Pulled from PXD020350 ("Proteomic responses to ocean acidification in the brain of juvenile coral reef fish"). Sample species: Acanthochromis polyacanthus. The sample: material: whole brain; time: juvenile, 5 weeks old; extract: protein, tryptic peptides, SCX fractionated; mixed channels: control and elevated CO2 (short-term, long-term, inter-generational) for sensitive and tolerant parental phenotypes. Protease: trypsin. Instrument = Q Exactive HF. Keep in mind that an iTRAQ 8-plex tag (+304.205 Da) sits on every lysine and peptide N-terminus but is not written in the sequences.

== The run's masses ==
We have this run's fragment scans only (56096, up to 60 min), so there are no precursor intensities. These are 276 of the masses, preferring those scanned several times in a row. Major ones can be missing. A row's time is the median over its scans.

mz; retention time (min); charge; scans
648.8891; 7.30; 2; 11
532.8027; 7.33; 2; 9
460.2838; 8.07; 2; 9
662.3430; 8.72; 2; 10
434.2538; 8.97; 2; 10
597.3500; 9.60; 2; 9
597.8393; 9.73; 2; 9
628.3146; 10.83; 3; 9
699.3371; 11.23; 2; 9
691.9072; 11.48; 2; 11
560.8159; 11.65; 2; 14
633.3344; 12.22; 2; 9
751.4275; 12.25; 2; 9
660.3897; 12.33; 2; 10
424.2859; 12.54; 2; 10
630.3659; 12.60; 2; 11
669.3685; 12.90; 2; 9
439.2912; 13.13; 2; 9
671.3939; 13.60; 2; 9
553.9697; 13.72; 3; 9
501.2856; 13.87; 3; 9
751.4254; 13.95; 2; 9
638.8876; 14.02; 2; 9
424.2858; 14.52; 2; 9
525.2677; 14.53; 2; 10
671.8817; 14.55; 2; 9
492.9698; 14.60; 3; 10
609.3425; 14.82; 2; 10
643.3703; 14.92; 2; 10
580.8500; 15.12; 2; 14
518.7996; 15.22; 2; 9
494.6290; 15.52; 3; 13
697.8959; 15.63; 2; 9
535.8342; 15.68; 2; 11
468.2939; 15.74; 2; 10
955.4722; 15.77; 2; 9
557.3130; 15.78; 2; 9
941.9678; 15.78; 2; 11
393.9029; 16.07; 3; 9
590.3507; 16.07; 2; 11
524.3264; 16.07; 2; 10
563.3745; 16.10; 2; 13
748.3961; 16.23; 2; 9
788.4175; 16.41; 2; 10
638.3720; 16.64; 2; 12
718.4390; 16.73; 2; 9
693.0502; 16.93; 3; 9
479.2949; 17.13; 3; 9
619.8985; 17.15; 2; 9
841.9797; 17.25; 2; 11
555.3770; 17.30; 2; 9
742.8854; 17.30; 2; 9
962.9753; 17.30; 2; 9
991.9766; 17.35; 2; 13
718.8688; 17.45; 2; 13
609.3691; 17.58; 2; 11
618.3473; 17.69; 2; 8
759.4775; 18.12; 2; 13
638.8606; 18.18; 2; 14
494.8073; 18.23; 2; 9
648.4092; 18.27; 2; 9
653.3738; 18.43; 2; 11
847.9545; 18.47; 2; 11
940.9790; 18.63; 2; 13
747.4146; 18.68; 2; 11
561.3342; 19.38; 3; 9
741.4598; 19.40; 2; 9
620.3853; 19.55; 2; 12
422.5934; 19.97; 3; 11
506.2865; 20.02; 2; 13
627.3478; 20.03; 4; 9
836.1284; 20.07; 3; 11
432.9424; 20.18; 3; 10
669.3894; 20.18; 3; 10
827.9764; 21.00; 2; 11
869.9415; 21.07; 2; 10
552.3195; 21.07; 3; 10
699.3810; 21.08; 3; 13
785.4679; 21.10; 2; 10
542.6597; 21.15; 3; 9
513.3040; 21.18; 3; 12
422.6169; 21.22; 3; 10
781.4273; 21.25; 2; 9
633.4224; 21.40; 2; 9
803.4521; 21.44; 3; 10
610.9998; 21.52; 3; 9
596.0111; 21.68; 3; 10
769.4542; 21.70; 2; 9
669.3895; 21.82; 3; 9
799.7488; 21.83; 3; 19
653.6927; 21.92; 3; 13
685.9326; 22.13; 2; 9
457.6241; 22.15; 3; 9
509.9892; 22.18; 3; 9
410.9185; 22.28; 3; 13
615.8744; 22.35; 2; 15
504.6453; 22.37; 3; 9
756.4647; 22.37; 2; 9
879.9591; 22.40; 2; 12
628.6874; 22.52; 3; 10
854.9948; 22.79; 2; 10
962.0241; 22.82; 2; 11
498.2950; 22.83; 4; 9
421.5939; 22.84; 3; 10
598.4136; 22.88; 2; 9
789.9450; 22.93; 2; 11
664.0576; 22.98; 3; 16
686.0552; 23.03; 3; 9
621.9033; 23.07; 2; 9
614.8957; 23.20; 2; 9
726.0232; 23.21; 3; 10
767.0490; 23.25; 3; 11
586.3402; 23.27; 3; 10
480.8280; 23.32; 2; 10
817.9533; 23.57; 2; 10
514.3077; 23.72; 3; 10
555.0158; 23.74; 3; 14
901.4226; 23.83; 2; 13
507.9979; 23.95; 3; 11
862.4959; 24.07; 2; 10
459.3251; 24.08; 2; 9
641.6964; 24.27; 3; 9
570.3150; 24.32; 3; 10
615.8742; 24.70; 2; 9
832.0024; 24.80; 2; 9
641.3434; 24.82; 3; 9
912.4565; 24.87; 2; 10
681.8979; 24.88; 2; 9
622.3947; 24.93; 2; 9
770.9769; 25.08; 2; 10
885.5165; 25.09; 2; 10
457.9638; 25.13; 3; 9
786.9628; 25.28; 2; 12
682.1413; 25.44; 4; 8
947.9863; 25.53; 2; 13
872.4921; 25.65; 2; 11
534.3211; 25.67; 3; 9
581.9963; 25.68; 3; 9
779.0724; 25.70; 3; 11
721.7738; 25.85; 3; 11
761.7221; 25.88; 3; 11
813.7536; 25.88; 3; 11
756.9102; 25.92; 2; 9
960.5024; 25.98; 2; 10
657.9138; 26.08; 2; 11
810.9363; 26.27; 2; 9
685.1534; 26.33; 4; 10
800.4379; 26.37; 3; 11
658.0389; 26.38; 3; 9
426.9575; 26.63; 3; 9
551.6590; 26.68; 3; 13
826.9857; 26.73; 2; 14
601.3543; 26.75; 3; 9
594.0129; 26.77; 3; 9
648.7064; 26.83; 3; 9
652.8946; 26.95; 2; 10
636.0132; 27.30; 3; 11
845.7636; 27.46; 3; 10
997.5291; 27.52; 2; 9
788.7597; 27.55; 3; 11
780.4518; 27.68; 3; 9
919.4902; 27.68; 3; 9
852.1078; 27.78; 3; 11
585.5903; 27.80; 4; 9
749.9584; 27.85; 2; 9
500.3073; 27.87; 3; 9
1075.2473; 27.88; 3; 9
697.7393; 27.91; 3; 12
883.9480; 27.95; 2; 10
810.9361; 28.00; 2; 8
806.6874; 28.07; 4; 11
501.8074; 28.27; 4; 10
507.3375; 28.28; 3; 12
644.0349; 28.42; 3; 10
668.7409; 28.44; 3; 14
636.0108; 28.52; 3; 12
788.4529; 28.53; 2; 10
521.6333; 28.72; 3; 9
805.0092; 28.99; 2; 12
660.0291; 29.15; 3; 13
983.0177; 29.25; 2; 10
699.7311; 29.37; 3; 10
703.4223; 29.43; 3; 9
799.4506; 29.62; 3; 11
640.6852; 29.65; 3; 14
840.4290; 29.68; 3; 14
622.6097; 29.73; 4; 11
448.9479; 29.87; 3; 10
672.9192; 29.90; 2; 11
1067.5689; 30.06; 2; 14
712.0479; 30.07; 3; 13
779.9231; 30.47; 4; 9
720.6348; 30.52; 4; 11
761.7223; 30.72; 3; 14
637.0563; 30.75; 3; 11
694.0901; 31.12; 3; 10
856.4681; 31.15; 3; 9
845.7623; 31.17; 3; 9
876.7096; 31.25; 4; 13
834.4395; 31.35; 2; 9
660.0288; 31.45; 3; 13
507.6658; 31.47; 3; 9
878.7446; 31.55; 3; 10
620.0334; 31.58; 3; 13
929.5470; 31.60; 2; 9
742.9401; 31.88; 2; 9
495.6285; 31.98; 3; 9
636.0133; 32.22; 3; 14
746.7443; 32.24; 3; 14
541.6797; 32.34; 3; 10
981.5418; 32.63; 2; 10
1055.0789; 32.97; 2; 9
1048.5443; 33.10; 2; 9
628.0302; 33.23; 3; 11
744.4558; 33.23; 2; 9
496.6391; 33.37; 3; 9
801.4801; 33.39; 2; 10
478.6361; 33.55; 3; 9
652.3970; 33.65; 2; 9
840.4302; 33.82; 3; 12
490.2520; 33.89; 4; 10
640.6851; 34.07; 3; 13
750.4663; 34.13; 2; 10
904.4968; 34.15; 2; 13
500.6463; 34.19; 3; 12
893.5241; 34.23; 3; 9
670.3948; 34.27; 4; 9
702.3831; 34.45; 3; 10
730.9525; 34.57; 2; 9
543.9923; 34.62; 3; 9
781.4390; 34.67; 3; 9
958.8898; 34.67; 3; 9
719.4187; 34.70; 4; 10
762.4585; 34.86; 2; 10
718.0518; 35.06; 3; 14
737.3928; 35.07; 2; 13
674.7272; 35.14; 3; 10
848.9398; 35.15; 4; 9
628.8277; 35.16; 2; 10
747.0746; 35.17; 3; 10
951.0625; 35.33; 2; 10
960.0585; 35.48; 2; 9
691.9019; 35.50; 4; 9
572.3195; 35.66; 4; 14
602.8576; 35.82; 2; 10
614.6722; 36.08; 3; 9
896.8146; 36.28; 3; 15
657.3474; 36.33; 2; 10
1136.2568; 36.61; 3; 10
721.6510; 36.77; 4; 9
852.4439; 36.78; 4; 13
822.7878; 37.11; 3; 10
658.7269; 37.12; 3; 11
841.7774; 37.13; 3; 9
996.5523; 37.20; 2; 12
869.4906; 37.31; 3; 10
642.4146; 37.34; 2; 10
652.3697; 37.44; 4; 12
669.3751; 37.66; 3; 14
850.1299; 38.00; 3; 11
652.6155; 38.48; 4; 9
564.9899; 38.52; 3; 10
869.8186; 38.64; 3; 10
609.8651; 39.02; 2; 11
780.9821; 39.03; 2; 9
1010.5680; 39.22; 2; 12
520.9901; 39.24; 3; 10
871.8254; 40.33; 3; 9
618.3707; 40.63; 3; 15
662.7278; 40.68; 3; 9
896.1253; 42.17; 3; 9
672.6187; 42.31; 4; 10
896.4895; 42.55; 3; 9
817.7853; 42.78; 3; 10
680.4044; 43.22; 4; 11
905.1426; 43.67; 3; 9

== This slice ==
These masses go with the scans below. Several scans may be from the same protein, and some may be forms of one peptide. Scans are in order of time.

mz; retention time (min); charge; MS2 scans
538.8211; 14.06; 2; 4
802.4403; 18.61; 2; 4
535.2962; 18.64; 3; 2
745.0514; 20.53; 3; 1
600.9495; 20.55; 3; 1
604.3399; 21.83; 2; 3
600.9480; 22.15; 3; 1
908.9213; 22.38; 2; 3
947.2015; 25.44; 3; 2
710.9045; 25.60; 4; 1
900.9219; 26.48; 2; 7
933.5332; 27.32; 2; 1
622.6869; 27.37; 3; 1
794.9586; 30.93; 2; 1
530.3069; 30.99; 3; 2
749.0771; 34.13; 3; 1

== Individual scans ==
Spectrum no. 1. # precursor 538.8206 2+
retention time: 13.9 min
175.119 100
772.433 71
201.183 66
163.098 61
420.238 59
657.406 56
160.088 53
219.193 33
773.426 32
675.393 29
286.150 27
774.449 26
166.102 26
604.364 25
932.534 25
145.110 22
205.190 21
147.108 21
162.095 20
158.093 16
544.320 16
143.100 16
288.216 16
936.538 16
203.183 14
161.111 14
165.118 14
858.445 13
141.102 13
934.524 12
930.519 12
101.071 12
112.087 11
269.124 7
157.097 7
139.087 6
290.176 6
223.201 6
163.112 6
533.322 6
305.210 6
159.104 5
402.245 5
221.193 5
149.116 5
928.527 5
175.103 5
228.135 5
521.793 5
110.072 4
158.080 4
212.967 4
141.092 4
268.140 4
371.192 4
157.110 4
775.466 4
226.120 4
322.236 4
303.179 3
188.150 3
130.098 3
Possible sequences:
  DLAAVQR	very high, 99%
Protein: Transgelin (A0A3Q1F7J8)
Explained peaks: {"101.071": "imm(Q)", "112.087": "imm(R-NH3)", "157.110": "y1-H2O", "158.093": "y1-NH3", "175.119": "y1", "286.150": "y2-NH3", "303.179": "y2", "402.245": "y3", "420.238": "b1", "533.322": "b2", "544.320": "y5", "604.364": "b3", "657.406": "y6", "675.393": "b4"}

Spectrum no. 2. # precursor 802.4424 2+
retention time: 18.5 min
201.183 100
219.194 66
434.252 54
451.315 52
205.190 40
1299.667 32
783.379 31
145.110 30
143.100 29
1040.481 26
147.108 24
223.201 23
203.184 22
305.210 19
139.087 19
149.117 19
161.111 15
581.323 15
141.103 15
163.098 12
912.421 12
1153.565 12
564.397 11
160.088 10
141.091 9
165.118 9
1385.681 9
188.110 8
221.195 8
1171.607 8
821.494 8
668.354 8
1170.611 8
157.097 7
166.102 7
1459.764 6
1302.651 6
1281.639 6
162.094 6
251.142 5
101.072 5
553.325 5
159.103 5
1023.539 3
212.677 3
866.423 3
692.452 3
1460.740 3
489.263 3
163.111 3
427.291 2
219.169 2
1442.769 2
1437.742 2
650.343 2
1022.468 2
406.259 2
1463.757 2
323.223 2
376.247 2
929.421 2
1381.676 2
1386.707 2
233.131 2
Possible sequences:
  EFSDEQIK	very high, 99%
Protein: Transgelin (A0A3Q1F7J8)
Explained peaks: {"101.072": "imm(Q)", "305.210": "tag ion", "406.259": "a1", "434.252": "b1", "451.315": "y1", "553.325": "a2", "564.397": "y2", "581.323": "b2", "650.343": "b3-H2O", "668.354": "b3", "692.452": "y3", "783.379": "b4", "821.494": "y4", "912.421": "b5", "1022.468": "b6-H2O", "1023.539": "y6", "1040.481": "b6", "1153.565": "b7", "1170.611": "y7", "1171.607": "y7 M+1"}

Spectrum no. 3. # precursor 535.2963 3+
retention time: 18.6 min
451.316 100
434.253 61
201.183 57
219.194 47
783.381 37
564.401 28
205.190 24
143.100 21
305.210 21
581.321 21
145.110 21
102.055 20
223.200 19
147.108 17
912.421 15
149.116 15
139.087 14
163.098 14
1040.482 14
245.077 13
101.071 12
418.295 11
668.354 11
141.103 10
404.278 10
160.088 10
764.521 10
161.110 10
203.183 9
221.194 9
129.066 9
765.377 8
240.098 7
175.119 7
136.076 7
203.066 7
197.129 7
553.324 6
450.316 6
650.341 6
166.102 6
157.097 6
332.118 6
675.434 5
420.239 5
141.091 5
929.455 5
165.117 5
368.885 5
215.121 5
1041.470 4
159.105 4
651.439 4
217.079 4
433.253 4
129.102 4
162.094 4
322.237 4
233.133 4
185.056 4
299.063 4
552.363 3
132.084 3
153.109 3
The same neutral mass as scan 2, at another charge and at about the same time. Shared peaks include that scan's b1, b2, b3, b4, b5, b6, y1 and y2.
Possible sequences:
  EFSDEQIK	very high, 99%
Protein: Transgelin (A0A3Q1F7J8)
Explained peaks: {"101.071": "imm(Q)", "102.055": "imm(E)", "305.210": "tag ion", "434.253": "b1", "451.316": "y1", "553.324": "a2", "564.401": "y2", "581.321": "b2", "650.341": "b3-H2O", "668.354": "b3", "675.434": "y3-NH3", "765.377": "b4-H2O", "783.381": "b4", "912.421": "b5", "1040.482": "b6"}

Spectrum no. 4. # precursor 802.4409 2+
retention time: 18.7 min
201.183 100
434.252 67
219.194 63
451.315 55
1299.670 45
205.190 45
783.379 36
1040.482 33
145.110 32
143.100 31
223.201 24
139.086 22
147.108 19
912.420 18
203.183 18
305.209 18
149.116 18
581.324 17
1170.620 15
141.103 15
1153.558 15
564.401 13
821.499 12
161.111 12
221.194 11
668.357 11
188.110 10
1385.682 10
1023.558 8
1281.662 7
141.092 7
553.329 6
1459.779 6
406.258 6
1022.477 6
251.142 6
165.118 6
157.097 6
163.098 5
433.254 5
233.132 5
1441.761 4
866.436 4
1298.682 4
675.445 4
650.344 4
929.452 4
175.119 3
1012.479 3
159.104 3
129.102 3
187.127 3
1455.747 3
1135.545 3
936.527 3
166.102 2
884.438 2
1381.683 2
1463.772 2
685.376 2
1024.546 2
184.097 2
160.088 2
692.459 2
Same neutral mass as scan 3, at another charge and at about the same time. Shared peaks include scan 3's b1, b2, b3, b4, b5, b6, y1 and y2.
Possible sequences:
  EFSDEQIK	very high, 99%
Protein: Transgelin (A0A3Q1F7J8)
Explained peaks: {"305.209": "tag ion", "406.258": "a1", "434.252": "b1", "451.315": "y1", "553.329": "a2", "564.401": "y2", "581.324": "b2", "650.344": "b3-H2O", "668.357": "b3", "692.459": "y3", "783.379": "b4", "821.499": "y4", "912.420": "b5", "936.527": "y5", "1012.479": "a6", "1022.477": "b6-H2O", "1023.558": "y6", "1040.482": "b6", "1135.545": "b7-H2O", "1153.558": "b7", "1170.620": "y7"}

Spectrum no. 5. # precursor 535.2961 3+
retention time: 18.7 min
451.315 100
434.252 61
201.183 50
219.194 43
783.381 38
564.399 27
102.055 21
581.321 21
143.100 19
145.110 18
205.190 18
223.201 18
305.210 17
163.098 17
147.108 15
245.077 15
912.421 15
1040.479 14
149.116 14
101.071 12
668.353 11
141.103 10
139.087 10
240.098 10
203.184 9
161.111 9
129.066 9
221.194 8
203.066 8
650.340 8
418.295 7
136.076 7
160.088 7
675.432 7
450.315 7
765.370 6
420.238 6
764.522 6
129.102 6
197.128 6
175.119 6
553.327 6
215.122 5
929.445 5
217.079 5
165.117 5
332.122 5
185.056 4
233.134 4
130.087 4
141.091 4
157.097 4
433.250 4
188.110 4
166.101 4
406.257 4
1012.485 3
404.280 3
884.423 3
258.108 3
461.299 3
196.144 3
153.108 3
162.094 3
Same precursor as scan 3 and at about the same time. The peaks in common include scan 3's b1, b2, b3, b4, b5, b6, y1 and y2.
Possible sequences:
  EFSDEQIK	very high, 99%
Protein: Transgelin (A0A3Q1F7J8)
Explained peaks: {"101.071": "imm(Q)", "102.055": "imm(E)", "305.210": "tag ion", "406.257": "a1", "434.252": "b1", "451.315": "y1", "553.327": "a2", "564.399": "y2", "581.321": "b2", "650.340": "b3-H2O", "668.353": "b3", "675.432": "y3-NH3", "765.370": "b4-H2O", "783.381": "b4", "884.423": "a5", "912.421": "b5", "1012.485": "a6", "1040.479": "b6"}

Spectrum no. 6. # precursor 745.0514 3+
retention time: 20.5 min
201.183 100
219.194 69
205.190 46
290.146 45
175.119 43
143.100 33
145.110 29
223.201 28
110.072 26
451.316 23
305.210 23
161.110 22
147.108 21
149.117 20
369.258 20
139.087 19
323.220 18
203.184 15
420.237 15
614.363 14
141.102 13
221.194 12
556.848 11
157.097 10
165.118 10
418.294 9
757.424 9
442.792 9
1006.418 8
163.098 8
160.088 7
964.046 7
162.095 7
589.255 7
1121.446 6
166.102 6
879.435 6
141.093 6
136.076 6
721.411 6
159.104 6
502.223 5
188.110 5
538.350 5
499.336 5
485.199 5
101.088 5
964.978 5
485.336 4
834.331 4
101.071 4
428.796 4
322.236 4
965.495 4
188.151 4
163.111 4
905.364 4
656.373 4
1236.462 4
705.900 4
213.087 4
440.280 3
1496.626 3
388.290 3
Possible sequences:
  KFLDDTANMSPDDR	very high, 99%
Protein: Ubiquitin carboxyl-terminal hydrolase (A0A3Q1EFY5)
Explained peaks: {"175.119": "y1", "290.146": "y2", "305.210": "tag ion", "369.258": "b1++", "442.792": "b2++", "485.199": "y4-NH3", "499.336": "b3++", "502.223": "y4", "556.848": "b4++", "589.255": "y5", "614.363": "b5++", "656.373": "b6-NH3++", "757.424": "b8++", "834.331": "y7", "905.364": "y8", "1006.418": "y9", "1121.446": "y10", "1236.462": "y11", "1496.626": "y13"}

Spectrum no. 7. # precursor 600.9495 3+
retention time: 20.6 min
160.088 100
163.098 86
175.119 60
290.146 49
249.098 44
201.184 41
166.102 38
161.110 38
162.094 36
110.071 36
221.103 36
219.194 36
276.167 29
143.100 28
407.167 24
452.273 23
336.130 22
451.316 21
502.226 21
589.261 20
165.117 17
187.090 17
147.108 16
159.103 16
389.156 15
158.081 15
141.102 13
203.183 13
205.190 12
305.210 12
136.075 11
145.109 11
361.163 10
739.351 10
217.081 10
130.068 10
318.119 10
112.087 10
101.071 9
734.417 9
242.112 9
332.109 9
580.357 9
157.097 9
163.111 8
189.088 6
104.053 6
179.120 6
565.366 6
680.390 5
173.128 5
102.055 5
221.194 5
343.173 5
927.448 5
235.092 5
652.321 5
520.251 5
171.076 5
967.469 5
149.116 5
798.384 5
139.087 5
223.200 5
Relative to scan 6, this peptide measures about 432.31 Da lighter. The peaks in common include that scan's y1, y2, y4 and y5.
Possible sequences:
  FLDDTANMSPDDR	very high, 99%
Protein: Ubiquitin carboxyl-terminal hydrolase (A0A3Q1EFY5)
Explained peaks: {"104.053": "imm(M)", "112.087": "imm(R-NH3)", "175.119": "y1", "290.146": "y2", "305.210": "tag ion", "502.226": "y4", "565.366": "b2", "589.261": "y5", "680.390": "b3"}

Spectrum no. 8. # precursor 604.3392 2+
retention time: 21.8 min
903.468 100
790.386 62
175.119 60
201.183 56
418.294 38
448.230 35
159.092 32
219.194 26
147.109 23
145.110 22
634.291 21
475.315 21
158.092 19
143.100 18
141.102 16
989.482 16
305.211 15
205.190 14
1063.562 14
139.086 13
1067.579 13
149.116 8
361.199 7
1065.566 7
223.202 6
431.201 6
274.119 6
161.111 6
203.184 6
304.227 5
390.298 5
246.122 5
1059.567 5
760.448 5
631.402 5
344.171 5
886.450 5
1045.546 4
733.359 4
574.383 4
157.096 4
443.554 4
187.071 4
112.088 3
Possible sequences:
  LGVGESWR	very high, 99%
Protein: Ubiquitin carboxyl-terminal hydrolase (A0A3Q1EFY5)
Explained peaks: {"112.088": "imm(R-NH3)", "157.096": "int. GV", "158.092": "y1-NH3", "159.092": "imm(W)", "175.119": "y1", "187.071": "int. GE", "246.122": "int. SW-CO", "274.119": "int. SW", "305.211": "tag ion", "344.171": "y2-NH3", "361.199": "y2", "390.298": "a1", "418.294": "b1", "431.201": "y3-NH3", "448.230": "y3", "475.315": "b2", "574.383": "b3", "631.402": "b4", "634.291": "y5", "733.359": "y6", "760.448": "b5", "790.386": "y7"}

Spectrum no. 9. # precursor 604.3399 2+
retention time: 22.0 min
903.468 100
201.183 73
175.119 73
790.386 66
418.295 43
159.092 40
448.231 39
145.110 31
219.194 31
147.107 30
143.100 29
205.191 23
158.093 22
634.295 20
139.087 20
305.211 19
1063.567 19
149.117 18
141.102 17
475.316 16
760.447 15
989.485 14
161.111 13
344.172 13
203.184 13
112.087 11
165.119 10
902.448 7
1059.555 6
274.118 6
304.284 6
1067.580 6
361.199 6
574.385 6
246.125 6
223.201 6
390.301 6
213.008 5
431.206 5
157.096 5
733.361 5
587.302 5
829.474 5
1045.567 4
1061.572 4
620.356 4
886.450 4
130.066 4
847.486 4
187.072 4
Same precursor as scan 8 and at about the same time. The peaks in common include that scan's b3, b5, y1, y2, y3, y5, y6 and y7.
Possible sequences:
  LGVGESWR	very high, 99%
Protein: Ubiquitin carboxyl-terminal hydrolase (A0A3Q1EFY5)
Explained peaks: {"112.087": "imm(R-NH3)", "157.096": "int. GV", "158.093": "y1-NH3", "159.092": "imm(W)", "175.119": "y1", "187.072": "int. GE", "246.125": "int. SW-CO", "274.118": "int. SW", "305.211": "tag ion", "344.172": "y2-NH3", "361.199": "y2", "390.301": "a1", "418.295": "b1", "431.206": "y3-NH3", "448.231": "y3", "475.316": "b2", "574.385": "b3", "634.295": "y5", "733.361": "y6", "760.447": "b5", "790.386": "y7", "829.474": "b6-H2O", "847.486": "b6"}

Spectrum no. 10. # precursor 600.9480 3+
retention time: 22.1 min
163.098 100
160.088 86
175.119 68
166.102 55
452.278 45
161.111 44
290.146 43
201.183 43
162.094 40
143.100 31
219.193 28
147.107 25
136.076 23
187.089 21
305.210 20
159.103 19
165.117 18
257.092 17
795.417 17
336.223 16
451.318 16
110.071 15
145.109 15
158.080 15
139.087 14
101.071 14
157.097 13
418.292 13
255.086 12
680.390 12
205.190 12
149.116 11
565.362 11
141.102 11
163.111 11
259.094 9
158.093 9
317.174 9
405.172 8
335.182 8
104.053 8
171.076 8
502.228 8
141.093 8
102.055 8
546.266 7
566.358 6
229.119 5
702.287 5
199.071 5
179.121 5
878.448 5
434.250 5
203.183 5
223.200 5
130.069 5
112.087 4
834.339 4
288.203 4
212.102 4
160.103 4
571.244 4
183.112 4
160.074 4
Same precursor as scan 7, but 2 min later. The peaks in common include scan 7's b2, b3, y1, y2 and y4.
Possible sequences:
  FLDDTANMSPDDR	very high, 99%
Protein: Ubiquitin carboxyl-terminal hydrolase (A0A3Q1EFY5)
Explained peaks: {"104.053": "imm(M)", "112.087": "imm(R-NH3)", "158.093": "y1-NH3", "175.119": "y1", "290.146": "y2", "305.210": "tag ion", "405.172": "y3", "452.278": "b1", "502.228": "y4", "565.362": "b2", "571.244": "y5-H2O", "680.390": "b3", "702.287": "y6-H2O", "795.417": "b4", "834.339": "y7", "878.448": "b5-H2O"}

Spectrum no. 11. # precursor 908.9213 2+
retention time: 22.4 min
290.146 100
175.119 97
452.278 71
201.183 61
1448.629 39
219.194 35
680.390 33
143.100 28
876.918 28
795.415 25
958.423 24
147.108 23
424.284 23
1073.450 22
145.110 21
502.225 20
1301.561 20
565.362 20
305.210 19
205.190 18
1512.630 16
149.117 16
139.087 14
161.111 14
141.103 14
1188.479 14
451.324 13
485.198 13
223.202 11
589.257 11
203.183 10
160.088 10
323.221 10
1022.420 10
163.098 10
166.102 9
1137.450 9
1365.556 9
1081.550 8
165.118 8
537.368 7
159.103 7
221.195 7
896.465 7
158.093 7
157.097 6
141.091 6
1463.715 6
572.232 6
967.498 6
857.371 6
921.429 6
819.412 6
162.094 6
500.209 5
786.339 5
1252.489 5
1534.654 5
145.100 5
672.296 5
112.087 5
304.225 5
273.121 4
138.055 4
Compared with scan 7, the neutral mass is about 16.00 Da heavier. Shared peaks include scan 7's b2, b3, y1, y2, y4 and y5.
Possible sequences:
  FLDDTANM(ox)SPDDR	very high, 99%
Protein: Ubiquitin carboxyl-terminal hydrolase (A0A3Q1EFY5)
Explained peaks: {"112.087": "imm(R-NH3)", "158.093": "y1-NH3", "175.119": "y1", "273.121": "y2-NH3", "290.146": "y2", "305.210": "tag ion", "424.284": "a1", "452.278": "b1", "485.198": "y4-NH3", "502.225": "y4", "537.368": "a2", "565.362": "b2", "572.232": "y5-NH3", "589.257": "y5", "672.296": "y6-CH4SO", "680.390": "b3", "786.339": "y7-CH4SO", "795.415": "b4", "857.371": "y8-CH4SO", "876.918": "parent-CH4SO++", "896.465": "b5", "958.423": "y9-CH4SO", "967.498": "b6", "1022.420": "y9", "1073.450": "y10-CH4SO", "1081.550": "b7", "1137.450": "y10", "1188.479": "y11-CH4SO", "1301.561": "y12-CH4SO", "1365.556": "y12"}

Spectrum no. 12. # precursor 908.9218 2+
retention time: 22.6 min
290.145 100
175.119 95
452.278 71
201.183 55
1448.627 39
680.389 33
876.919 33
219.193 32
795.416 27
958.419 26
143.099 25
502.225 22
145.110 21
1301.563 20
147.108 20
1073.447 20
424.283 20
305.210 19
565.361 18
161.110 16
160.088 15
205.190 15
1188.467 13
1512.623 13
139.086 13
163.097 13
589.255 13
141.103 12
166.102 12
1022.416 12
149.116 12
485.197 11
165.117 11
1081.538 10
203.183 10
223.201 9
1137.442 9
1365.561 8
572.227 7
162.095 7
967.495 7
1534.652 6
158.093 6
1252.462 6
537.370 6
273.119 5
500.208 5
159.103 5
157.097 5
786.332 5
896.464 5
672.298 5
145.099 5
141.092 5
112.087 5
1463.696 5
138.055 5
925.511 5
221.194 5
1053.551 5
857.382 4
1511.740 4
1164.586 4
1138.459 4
The same precursor as scan 11 and at about the same time. Recurring here: scan 11's b7, y1, y2, y4, y5, y9, y10 and y12.
Possible sequences:
  FLDDTANM(ox)SPDDR	very high, 99%
Protein: Ubiquitin carboxyl-terminal hydrolase (A0A3Q1EFY5)
Explained peaks: {"112.087": "imm(R-NH3)", "158.093": "y1-NH3", "175.119": "y1", "273.119": "y2-NH3", "290.145": "y2", "305.210": "tag ion", "424.283": "a1", "452.278": "b1", "485.197": "y4-NH3", "502.225": "y4", "537.370": "a2", "565.361": "b2", "572.227": "y5-NH3", "589.255": "y5", "680.389": "b3", "786.332": "y7-CH4SO", "795.416": "b4", "876.919": "parent-CH4SO++", "896.464": "b5", "958.419": "y9-CH4SO", "967.495": "b6", "1022.416": "y9", "1053.551": "a7", "1073.447": "y10-CH4SO", "1081.538": "b7", "1137.442": "y10", "1164.586": "b8-CH4SO", "1188.467": "y11-CH4SO", "1252.462": "y11", "1365.561": "y12", "1463.696": "b11-CH4SO"}

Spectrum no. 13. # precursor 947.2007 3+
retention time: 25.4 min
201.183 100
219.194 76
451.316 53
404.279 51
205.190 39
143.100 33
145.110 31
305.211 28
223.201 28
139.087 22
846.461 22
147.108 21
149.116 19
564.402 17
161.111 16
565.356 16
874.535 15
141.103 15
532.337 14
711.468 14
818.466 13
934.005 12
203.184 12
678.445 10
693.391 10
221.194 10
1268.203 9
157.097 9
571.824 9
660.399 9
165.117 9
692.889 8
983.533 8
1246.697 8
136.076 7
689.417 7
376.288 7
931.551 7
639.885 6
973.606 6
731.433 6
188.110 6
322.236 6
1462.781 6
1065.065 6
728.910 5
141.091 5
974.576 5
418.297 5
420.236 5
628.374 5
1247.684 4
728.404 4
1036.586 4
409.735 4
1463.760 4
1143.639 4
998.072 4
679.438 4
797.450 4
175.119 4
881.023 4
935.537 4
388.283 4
Possible sequences:
  VQQADKVSEGSEVYFLK	very high, 99%
Protein: Ubiquitin carboxyl-terminal hydrolase (A0A3Q1EFY5)
Explained peaks: {"136.076": "imm(Y)", "305.211": "tag ion", "376.288": "a1", "404.279": "b1", "451.316": "y1", "532.337": "b2", "564.402": "y2", "639.885": "b6++", "660.399": "b3", "689.417": "b7++", "711.468": "y3", "731.433": "b4", "797.450": "b9++", "818.466": "a5", "846.461": "b5", "874.535": "y4", "934.005": "b12++", "973.606": "y5", "983.533": "b13++", "1065.065": "b14++", "1246.697": "y8", "1462.781": "y10"}

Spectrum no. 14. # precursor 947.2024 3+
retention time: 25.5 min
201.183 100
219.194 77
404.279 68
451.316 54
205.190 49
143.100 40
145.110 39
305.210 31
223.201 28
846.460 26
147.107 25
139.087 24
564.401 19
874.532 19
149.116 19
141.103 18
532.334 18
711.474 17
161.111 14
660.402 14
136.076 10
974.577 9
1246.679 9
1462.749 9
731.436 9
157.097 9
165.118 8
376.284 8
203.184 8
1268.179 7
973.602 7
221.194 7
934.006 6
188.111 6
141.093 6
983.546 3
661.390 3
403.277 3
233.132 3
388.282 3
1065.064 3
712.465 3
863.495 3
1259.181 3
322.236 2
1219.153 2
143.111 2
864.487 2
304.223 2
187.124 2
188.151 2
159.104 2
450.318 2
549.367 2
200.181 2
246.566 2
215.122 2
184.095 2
The same precursor as scan 13 and at about the same time. Recurring here: that scan's b14++, y1, y2, y3, y4, y5, y8 and y10.
Possible sequences:
  VQQADKVSEGSEVYFLK	very high, 99%
Protein: Ubiquitin carboxyl-terminal hydrolase (A0A3Q1EFY5)
Explained peaks: {"136.076": "imm(Y)", "305.210": "tag ion", "376.284": "a1", "404.279": "b1", "451.316": "y1", "532.334": "b2", "564.401": "y2", "660.402": "b3", "711.474": "y3", "731.436": "b4", "846.460": "b5", "874.532": "y4", "934.006": "b12++", "973.602": "y5", "983.546": "b13++", "1065.064": "b14++", "1246.679": "y8", "1462.749": "y10"}

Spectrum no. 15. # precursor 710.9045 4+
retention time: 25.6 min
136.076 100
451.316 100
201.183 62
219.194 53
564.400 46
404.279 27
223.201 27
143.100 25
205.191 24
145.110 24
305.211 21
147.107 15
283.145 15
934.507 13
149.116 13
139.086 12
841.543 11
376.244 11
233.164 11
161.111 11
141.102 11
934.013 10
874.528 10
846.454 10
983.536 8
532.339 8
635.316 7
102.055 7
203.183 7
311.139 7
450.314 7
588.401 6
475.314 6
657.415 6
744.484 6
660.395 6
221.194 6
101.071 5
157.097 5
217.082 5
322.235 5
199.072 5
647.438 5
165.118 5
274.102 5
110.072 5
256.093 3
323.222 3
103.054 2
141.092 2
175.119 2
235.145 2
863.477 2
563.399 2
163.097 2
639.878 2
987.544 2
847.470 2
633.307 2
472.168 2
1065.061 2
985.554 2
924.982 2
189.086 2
Possible sequences:
  VQQADKVSEGSEVYFLK selected as M+1	very high, 99%
Protein: Ubiquitin carboxyl-terminal hydrolase (A0A3Q1EFY5)
Explained peaks: {"101.071": "imm(Q)", "102.055": "imm(E)", "136.076": "imm(Y)", "256.093": "int. SEG-H2O", "274.102": "int. SEG", "305.211": "tag ion", "404.279": "b1", "451.316": "y1", "532.339": "b2", "564.400": "y2", "639.878": "b6++", "660.395": "b3", "846.454": "b5", "874.528": "y4", "924.982": "b12-H2O++", "934.013": "b12++", "934.507": "b12++ M+1", "983.536": "b13++", "1065.061": "b14++"}

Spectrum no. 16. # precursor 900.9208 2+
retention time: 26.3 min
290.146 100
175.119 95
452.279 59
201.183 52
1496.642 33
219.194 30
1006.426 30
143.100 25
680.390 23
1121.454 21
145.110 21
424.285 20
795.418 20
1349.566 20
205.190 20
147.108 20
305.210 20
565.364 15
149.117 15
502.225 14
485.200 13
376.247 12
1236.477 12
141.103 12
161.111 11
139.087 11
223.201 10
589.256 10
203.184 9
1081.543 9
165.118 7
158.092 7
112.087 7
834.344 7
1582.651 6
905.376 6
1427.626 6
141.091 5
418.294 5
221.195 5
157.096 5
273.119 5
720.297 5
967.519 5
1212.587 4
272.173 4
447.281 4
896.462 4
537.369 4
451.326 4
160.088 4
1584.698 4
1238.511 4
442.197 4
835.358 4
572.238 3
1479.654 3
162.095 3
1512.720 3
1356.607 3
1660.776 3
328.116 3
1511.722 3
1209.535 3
The same neutral mass as scan 7, in a different charge state, but 6 min later. The peaks in common include scan 7's b2, b3, y1, y2, y4 and y5.
Possible sequences:
  FLDDTANMSPDDR	very high, 99%
Protein: Ubiquitin carboxyl-terminal hydrolase (A0A3Q1EFY5)
Explained peaks: {"112.087": "imm(R-NH3)", "158.092": "y1-NH3", "175.119": "y1", "273.119": "y2-NH3", "290.146": "y2", "305.210": "tag ion", "328.116": "int. PDD", "424.285": "a1", "452.279": "b1", "485.200": "y4-NH3", "502.225": "y4", "537.369": "a2", "565.364": "b2", "572.238": "y5-NH3", "589.256": "y5", "680.390": "b3", "720.297": "y6", "795.418": "b4", "834.344": "y7", "896.462": "b5", "905.376": "y8", "1006.426": "y9", "1081.543": "b7", "1121.454": "y10", "1212.587": "b8", "1236.477": "y11", "1349.566": "y12"}

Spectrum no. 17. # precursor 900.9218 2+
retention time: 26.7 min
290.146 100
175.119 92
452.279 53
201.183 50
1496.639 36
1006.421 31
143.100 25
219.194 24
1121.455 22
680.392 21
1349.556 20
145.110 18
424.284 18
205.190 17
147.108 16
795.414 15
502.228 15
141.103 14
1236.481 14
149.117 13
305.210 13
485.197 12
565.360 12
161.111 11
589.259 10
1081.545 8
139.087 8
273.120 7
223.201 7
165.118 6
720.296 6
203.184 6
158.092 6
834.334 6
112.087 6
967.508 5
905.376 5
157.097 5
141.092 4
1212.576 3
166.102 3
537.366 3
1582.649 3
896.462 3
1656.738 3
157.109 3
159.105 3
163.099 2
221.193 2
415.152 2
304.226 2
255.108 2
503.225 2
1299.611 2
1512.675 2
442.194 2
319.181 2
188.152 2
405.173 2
Same precursor as scan 16 and at about the same time. Recurring here: scan 16's y5, y6, y7, y8, y9, y10, y11 and y12.
Possible sequences:
  FLDDTANMSPDDR	very high, 99%
Protein: Ubiquitin carboxyl-terminal hydrolase (A0A3Q1EFY5)
Explained peaks: {"112.087": "imm(R-NH3)", "157.109": "y1-H2O", "158.092": "y1-NH3", "175.119": "y1", "273.120": "y2-NH3", "290.146": "y2", "305.210": "tag ion", "405.173": "y3", "424.284": "a1", "452.279": "b1", "485.197": "y4-NH3", "502.228": "y4", "537.366": "a2", "565.360": "b2", "589.259": "y5", "680.392": "b3", "720.296": "y6", "795.414": "b4", "834.334": "y7", "896.462": "b5", "905.376": "y8", "967.508": "b6", "1006.421": "y9", "1081.545": "b7", "1121.455": "y10", "1212.576": "b8", "1236.481": "y11", "1299.611": "b9", "1349.556": "y12"}

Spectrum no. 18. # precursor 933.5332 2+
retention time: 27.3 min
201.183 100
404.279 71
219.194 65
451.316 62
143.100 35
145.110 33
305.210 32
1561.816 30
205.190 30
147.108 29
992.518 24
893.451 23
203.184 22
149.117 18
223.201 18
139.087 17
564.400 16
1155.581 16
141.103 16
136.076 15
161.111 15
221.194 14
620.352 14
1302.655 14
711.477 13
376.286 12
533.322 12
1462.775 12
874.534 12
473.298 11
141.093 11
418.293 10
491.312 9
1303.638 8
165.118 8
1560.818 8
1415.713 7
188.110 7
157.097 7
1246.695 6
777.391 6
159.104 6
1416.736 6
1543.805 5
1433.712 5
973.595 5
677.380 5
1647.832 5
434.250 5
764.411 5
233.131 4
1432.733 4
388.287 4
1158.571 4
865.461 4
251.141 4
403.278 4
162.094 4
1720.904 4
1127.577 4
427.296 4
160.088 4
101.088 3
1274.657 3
Against scan 13, the neutral mass is about 973.53 Da lighter. Shared peaks include that scan's b1, y1, y2, y3, y4, y5, y8 and y10.
Possible sequences:
  VSEGSEVYFLK	high, 90%
Protein: Ubiquitin carboxyl-terminal hydrolase (A0A3Q1EFY5)
Explained peaks: {"136.076": "imm(Y)", "305.210": "tag ion", "376.286": "a1", "404.279": "b1", "451.316": "y1", "473.298": "b2-H2O", "491.312": "b2", "564.400": "y2", "620.352": "b3", "677.380": "b4", "711.477": "y3", "764.411": "b5", "865.461": "a6", "874.534": "y4", "893.451": "b6", "973.595": "y5", "992.518": "b7", "1155.581": "b8", "1246.695": "y8", "1274.657": "a9", "1302.655": "b9", "1415.713": "b10", "1462.775": "y10"}

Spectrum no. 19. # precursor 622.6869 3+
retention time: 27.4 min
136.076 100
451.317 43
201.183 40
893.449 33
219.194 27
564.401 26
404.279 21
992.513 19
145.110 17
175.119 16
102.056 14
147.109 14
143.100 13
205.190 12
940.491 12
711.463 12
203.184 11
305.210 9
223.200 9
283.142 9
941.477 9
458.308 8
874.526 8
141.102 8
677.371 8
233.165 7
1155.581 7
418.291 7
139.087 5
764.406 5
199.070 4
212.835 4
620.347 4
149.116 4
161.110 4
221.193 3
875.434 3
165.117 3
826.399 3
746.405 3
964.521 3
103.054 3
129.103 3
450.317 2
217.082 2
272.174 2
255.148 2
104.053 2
Same neutral mass as scan 18, in a different charge state and at about the same time. The peaks in common include scan 18's b5, b6, b7, b8, y1, y2, y3 and y4.
Possible sequences:
  VSEGSEVYFLK	very high, 99%
Protein: Ubiquitin carboxyl-terminal hydrolase (A0A3Q1EFY5)
Explained peaks: {"102.056": "imm(E)", "136.076": "imm(Y)", "199.070": "int. SE-H2O", "217.082": "int. SE", "305.210": "tag ion", "404.279": "b1", "451.317": "y1", "564.401": "y2", "620.347": "b3", "677.371": "b4", "711.463": "y3", "746.405": "b5-H2O", "764.406": "b5", "874.526": "y4", "875.434": "b6-H2O", "893.449": "b6", "964.521": "a7", "992.513": "b7", "1155.581": "b8"}

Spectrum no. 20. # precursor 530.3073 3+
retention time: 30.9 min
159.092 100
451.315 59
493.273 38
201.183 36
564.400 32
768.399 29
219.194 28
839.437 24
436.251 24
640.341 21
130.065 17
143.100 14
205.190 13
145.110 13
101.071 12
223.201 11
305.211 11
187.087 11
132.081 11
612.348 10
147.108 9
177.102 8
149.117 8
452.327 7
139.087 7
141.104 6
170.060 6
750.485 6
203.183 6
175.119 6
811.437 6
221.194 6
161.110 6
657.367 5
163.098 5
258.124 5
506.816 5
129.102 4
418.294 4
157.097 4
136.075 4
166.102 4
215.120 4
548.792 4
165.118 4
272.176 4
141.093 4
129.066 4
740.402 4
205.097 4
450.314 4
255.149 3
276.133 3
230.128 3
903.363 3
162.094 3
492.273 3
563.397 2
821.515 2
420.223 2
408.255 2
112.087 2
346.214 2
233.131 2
Possible sequences:
  MGFQAWLK	very high, 99%
Protein: Transgelin (A0A3Q1F7J8)
Explained peaks: {"101.071": "imm(Q)", "159.092": "imm(W)", "177.102": "int. GF-CO", "205.097": "int. GF", "230.128": "int. AW-CO", "258.124": "int. AW", "276.133": "int. FQ", "305.211": "tag ion", "408.255": "a1", "436.251": "b1", "451.315": "y1", "493.273": "b2", "564.400": "y2", "612.348": "a3", "640.341": "b3", "740.402": "a4", "750.485": "y3", "768.399": "b4", "811.437": "a5", "821.515": "y4", "839.437": "b5"}

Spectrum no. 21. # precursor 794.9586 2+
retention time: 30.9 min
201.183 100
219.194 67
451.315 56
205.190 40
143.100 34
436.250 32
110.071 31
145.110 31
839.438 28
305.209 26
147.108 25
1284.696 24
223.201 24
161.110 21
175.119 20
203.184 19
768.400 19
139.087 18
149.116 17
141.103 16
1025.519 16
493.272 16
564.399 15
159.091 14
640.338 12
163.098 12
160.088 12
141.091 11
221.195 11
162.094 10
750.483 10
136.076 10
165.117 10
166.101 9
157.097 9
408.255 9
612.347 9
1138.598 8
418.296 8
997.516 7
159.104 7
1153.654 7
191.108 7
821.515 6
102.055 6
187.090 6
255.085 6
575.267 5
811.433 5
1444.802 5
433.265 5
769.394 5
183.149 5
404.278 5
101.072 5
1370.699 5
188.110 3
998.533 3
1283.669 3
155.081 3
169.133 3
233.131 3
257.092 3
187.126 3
Same neutral mass as scan 20, in a different charge state and at about the same time. The peaks in common include that scan's b2, b3, b4, b5, y1, y2, y3 and y4.
Possible sequences:
  MGFQAWLK	very high, 99%
Protein: Transgelin (A0A3Q1F7J8)
Explained peaks: {"101.072": "imm(Q)", "159.091": "imm(W)", "305.209": "tag ion", "408.255": "a1", "436.250": "b1", "451.315": "y1", "493.272": "b2", "564.399": "y2", "612.347": "a3", "640.338": "b3", "750.483": "y3", "768.400": "b4", "821.515": "y4", "839.438": "b5", "997.516": "a6", "1025.519": "b6", "1138.598": "b7", "1153.654": "y7"}

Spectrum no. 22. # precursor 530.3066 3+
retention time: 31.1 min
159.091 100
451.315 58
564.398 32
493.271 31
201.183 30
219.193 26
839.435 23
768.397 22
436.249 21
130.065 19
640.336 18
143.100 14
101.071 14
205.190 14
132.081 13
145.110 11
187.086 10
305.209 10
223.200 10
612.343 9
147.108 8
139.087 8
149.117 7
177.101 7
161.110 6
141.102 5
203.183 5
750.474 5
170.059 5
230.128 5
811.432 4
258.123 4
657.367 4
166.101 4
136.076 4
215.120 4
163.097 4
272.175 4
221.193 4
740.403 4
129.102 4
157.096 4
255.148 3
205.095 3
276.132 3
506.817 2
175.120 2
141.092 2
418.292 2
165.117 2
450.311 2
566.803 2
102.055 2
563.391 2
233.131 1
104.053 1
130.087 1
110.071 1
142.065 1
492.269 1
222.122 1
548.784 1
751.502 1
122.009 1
The same precursor as scan 20 and at about the same time. The peaks in common include that scan's b1, b2, b3, b4, b5, y1, y2 and y3.
Possible sequences:
  MGFQAWLK	very high, 99%
Protein: Transgelin (A0A3Q1F7J8)
Explained peaks: {"101.071": "imm(Q)", "104.053": "imm(M)", "159.091": "imm(W)", "177.101": "int. GF-CO", "205.095": "int. GF", "230.128": "int. AW-CO", "258.123": "int. AW", "276.132": "int. FQ", "305.209": "tag ion", "436.249": "b1", "451.315": "y1", "493.271": "b2", "564.398": "y2", "612.343": "a3", "640.336": "b3", "740.403": "a4", "750.474": "y3", "768.397": "b4", "839.435": "b5"}

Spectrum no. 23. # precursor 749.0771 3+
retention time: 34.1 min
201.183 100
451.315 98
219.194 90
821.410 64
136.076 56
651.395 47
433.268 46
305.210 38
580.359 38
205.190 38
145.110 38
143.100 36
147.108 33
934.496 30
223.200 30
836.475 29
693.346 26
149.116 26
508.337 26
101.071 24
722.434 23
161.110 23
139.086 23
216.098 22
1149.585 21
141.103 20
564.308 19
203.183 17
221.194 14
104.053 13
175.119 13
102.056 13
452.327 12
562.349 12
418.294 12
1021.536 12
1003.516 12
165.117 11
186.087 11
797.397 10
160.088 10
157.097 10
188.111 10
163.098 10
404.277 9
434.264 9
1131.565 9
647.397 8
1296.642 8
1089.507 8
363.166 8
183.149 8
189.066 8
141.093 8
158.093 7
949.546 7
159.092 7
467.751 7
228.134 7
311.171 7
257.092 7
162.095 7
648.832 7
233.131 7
Possible sequences:
  QMEQISQFLNAAEK	very high, 99%
Protein: Transgelin (A0A3Q1F7J8)
Explained peaks: {"101.071": "imm(Q)", "102.056": "imm(E)", "104.053": "imm(M)", "305.210": "tag ion", "363.166": "int. SQF", "433.268": "b1", "451.315": "y1", "562.349": "y2-H2O", "564.308": "b2", "580.359": "y2", "651.395": "y3", "693.346": "b3", "722.434": "y4", "821.410": "b4", "836.475": "y5", "934.496": "b5", "949.546": "y6", "1003.516": "b6-H2O", "1021.536": "b6", "1131.565": "b7-H2O", "1149.585": "b7", "1296.642": "b8"}

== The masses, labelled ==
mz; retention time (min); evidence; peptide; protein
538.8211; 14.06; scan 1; DLAAVQR; Transgelin (A0A3Q1F7J8)
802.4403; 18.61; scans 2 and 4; EFSDEQIK; Transgelin (A0A3Q1F7J8)
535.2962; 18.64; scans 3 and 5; EFSDEQIK; Transgelin (A0A3Q1F7J8)
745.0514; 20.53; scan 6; KFLDDTANMSPDDR; Ubiquitin carboxyl-terminal hydrolase (A0A3Q1EFY5)
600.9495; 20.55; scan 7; FLDDTANMSPDDR; Ubiquitin carboxyl-terminal hydrolase (A0A3Q1EFY5)
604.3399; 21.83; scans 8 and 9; LGVGESWR; Ubiquitin carboxyl-terminal hydrolase (A0A3Q1EFY5)
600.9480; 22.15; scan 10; FLDDTANMSPDDR; Ubiquitin carboxyl-terminal hydrolase (A0A3Q1EFY5)
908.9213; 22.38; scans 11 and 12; FLDDTANM(ox)SPDDR; Ubiquitin carboxyl-terminal hydrolase (A0A3Q1EFY5)
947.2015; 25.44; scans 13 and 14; VQQADKVSEGSEVYFLK; Ubiquitin carboxyl-terminal hydrolase (A0A3Q1EFY5)
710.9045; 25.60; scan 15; VQQADKVSEGSEVYFLK selected as M+1; Ubiquitin carboxyl-terminal hydrolase (A0A3Q1EFY5)
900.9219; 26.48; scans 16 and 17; FLDDTANMSPDDR; Ubiquitin carboxyl-terminal hydrolase (A0A3Q1EFY5)
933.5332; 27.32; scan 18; VSEGSEVYFLK; Ubiquitin carboxyl-terminal hydrolase (A0A3Q1EFY5)
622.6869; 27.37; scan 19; VSEGSEVYFLK; Ubiquitin carboxyl-terminal hydrolase (A0A3Q1EFY5)
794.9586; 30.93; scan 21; MGFQAWLK; Transgelin (A0A3Q1F7J8)
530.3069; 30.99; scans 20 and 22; MGFQAWLK; Transgelin (A0A3Q1F7J8)
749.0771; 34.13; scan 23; QMEQISQFLNAAEK; Transgelin (A0A3Q1F7J8)

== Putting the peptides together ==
- Scans 1, 2, 3, 4, 5, 20, 21, 22 and 23: 4 peptides of Transgelin (A0A3Q1F7J8). These scans cover residues 58-65, 96-109, 128-134 and 168-175 of its 205 residues.
- Scans 6, 7, 8, 9, 10, 11, 12, 13, 14, 15, 16, 17, 18 and 19: 5 peptides of Ubiquitin carboxyl-terminal hydrolase (A0A3Q1EFY5). These scans cover residues 20-27, 64-80 and 113-126 of its 220 residues.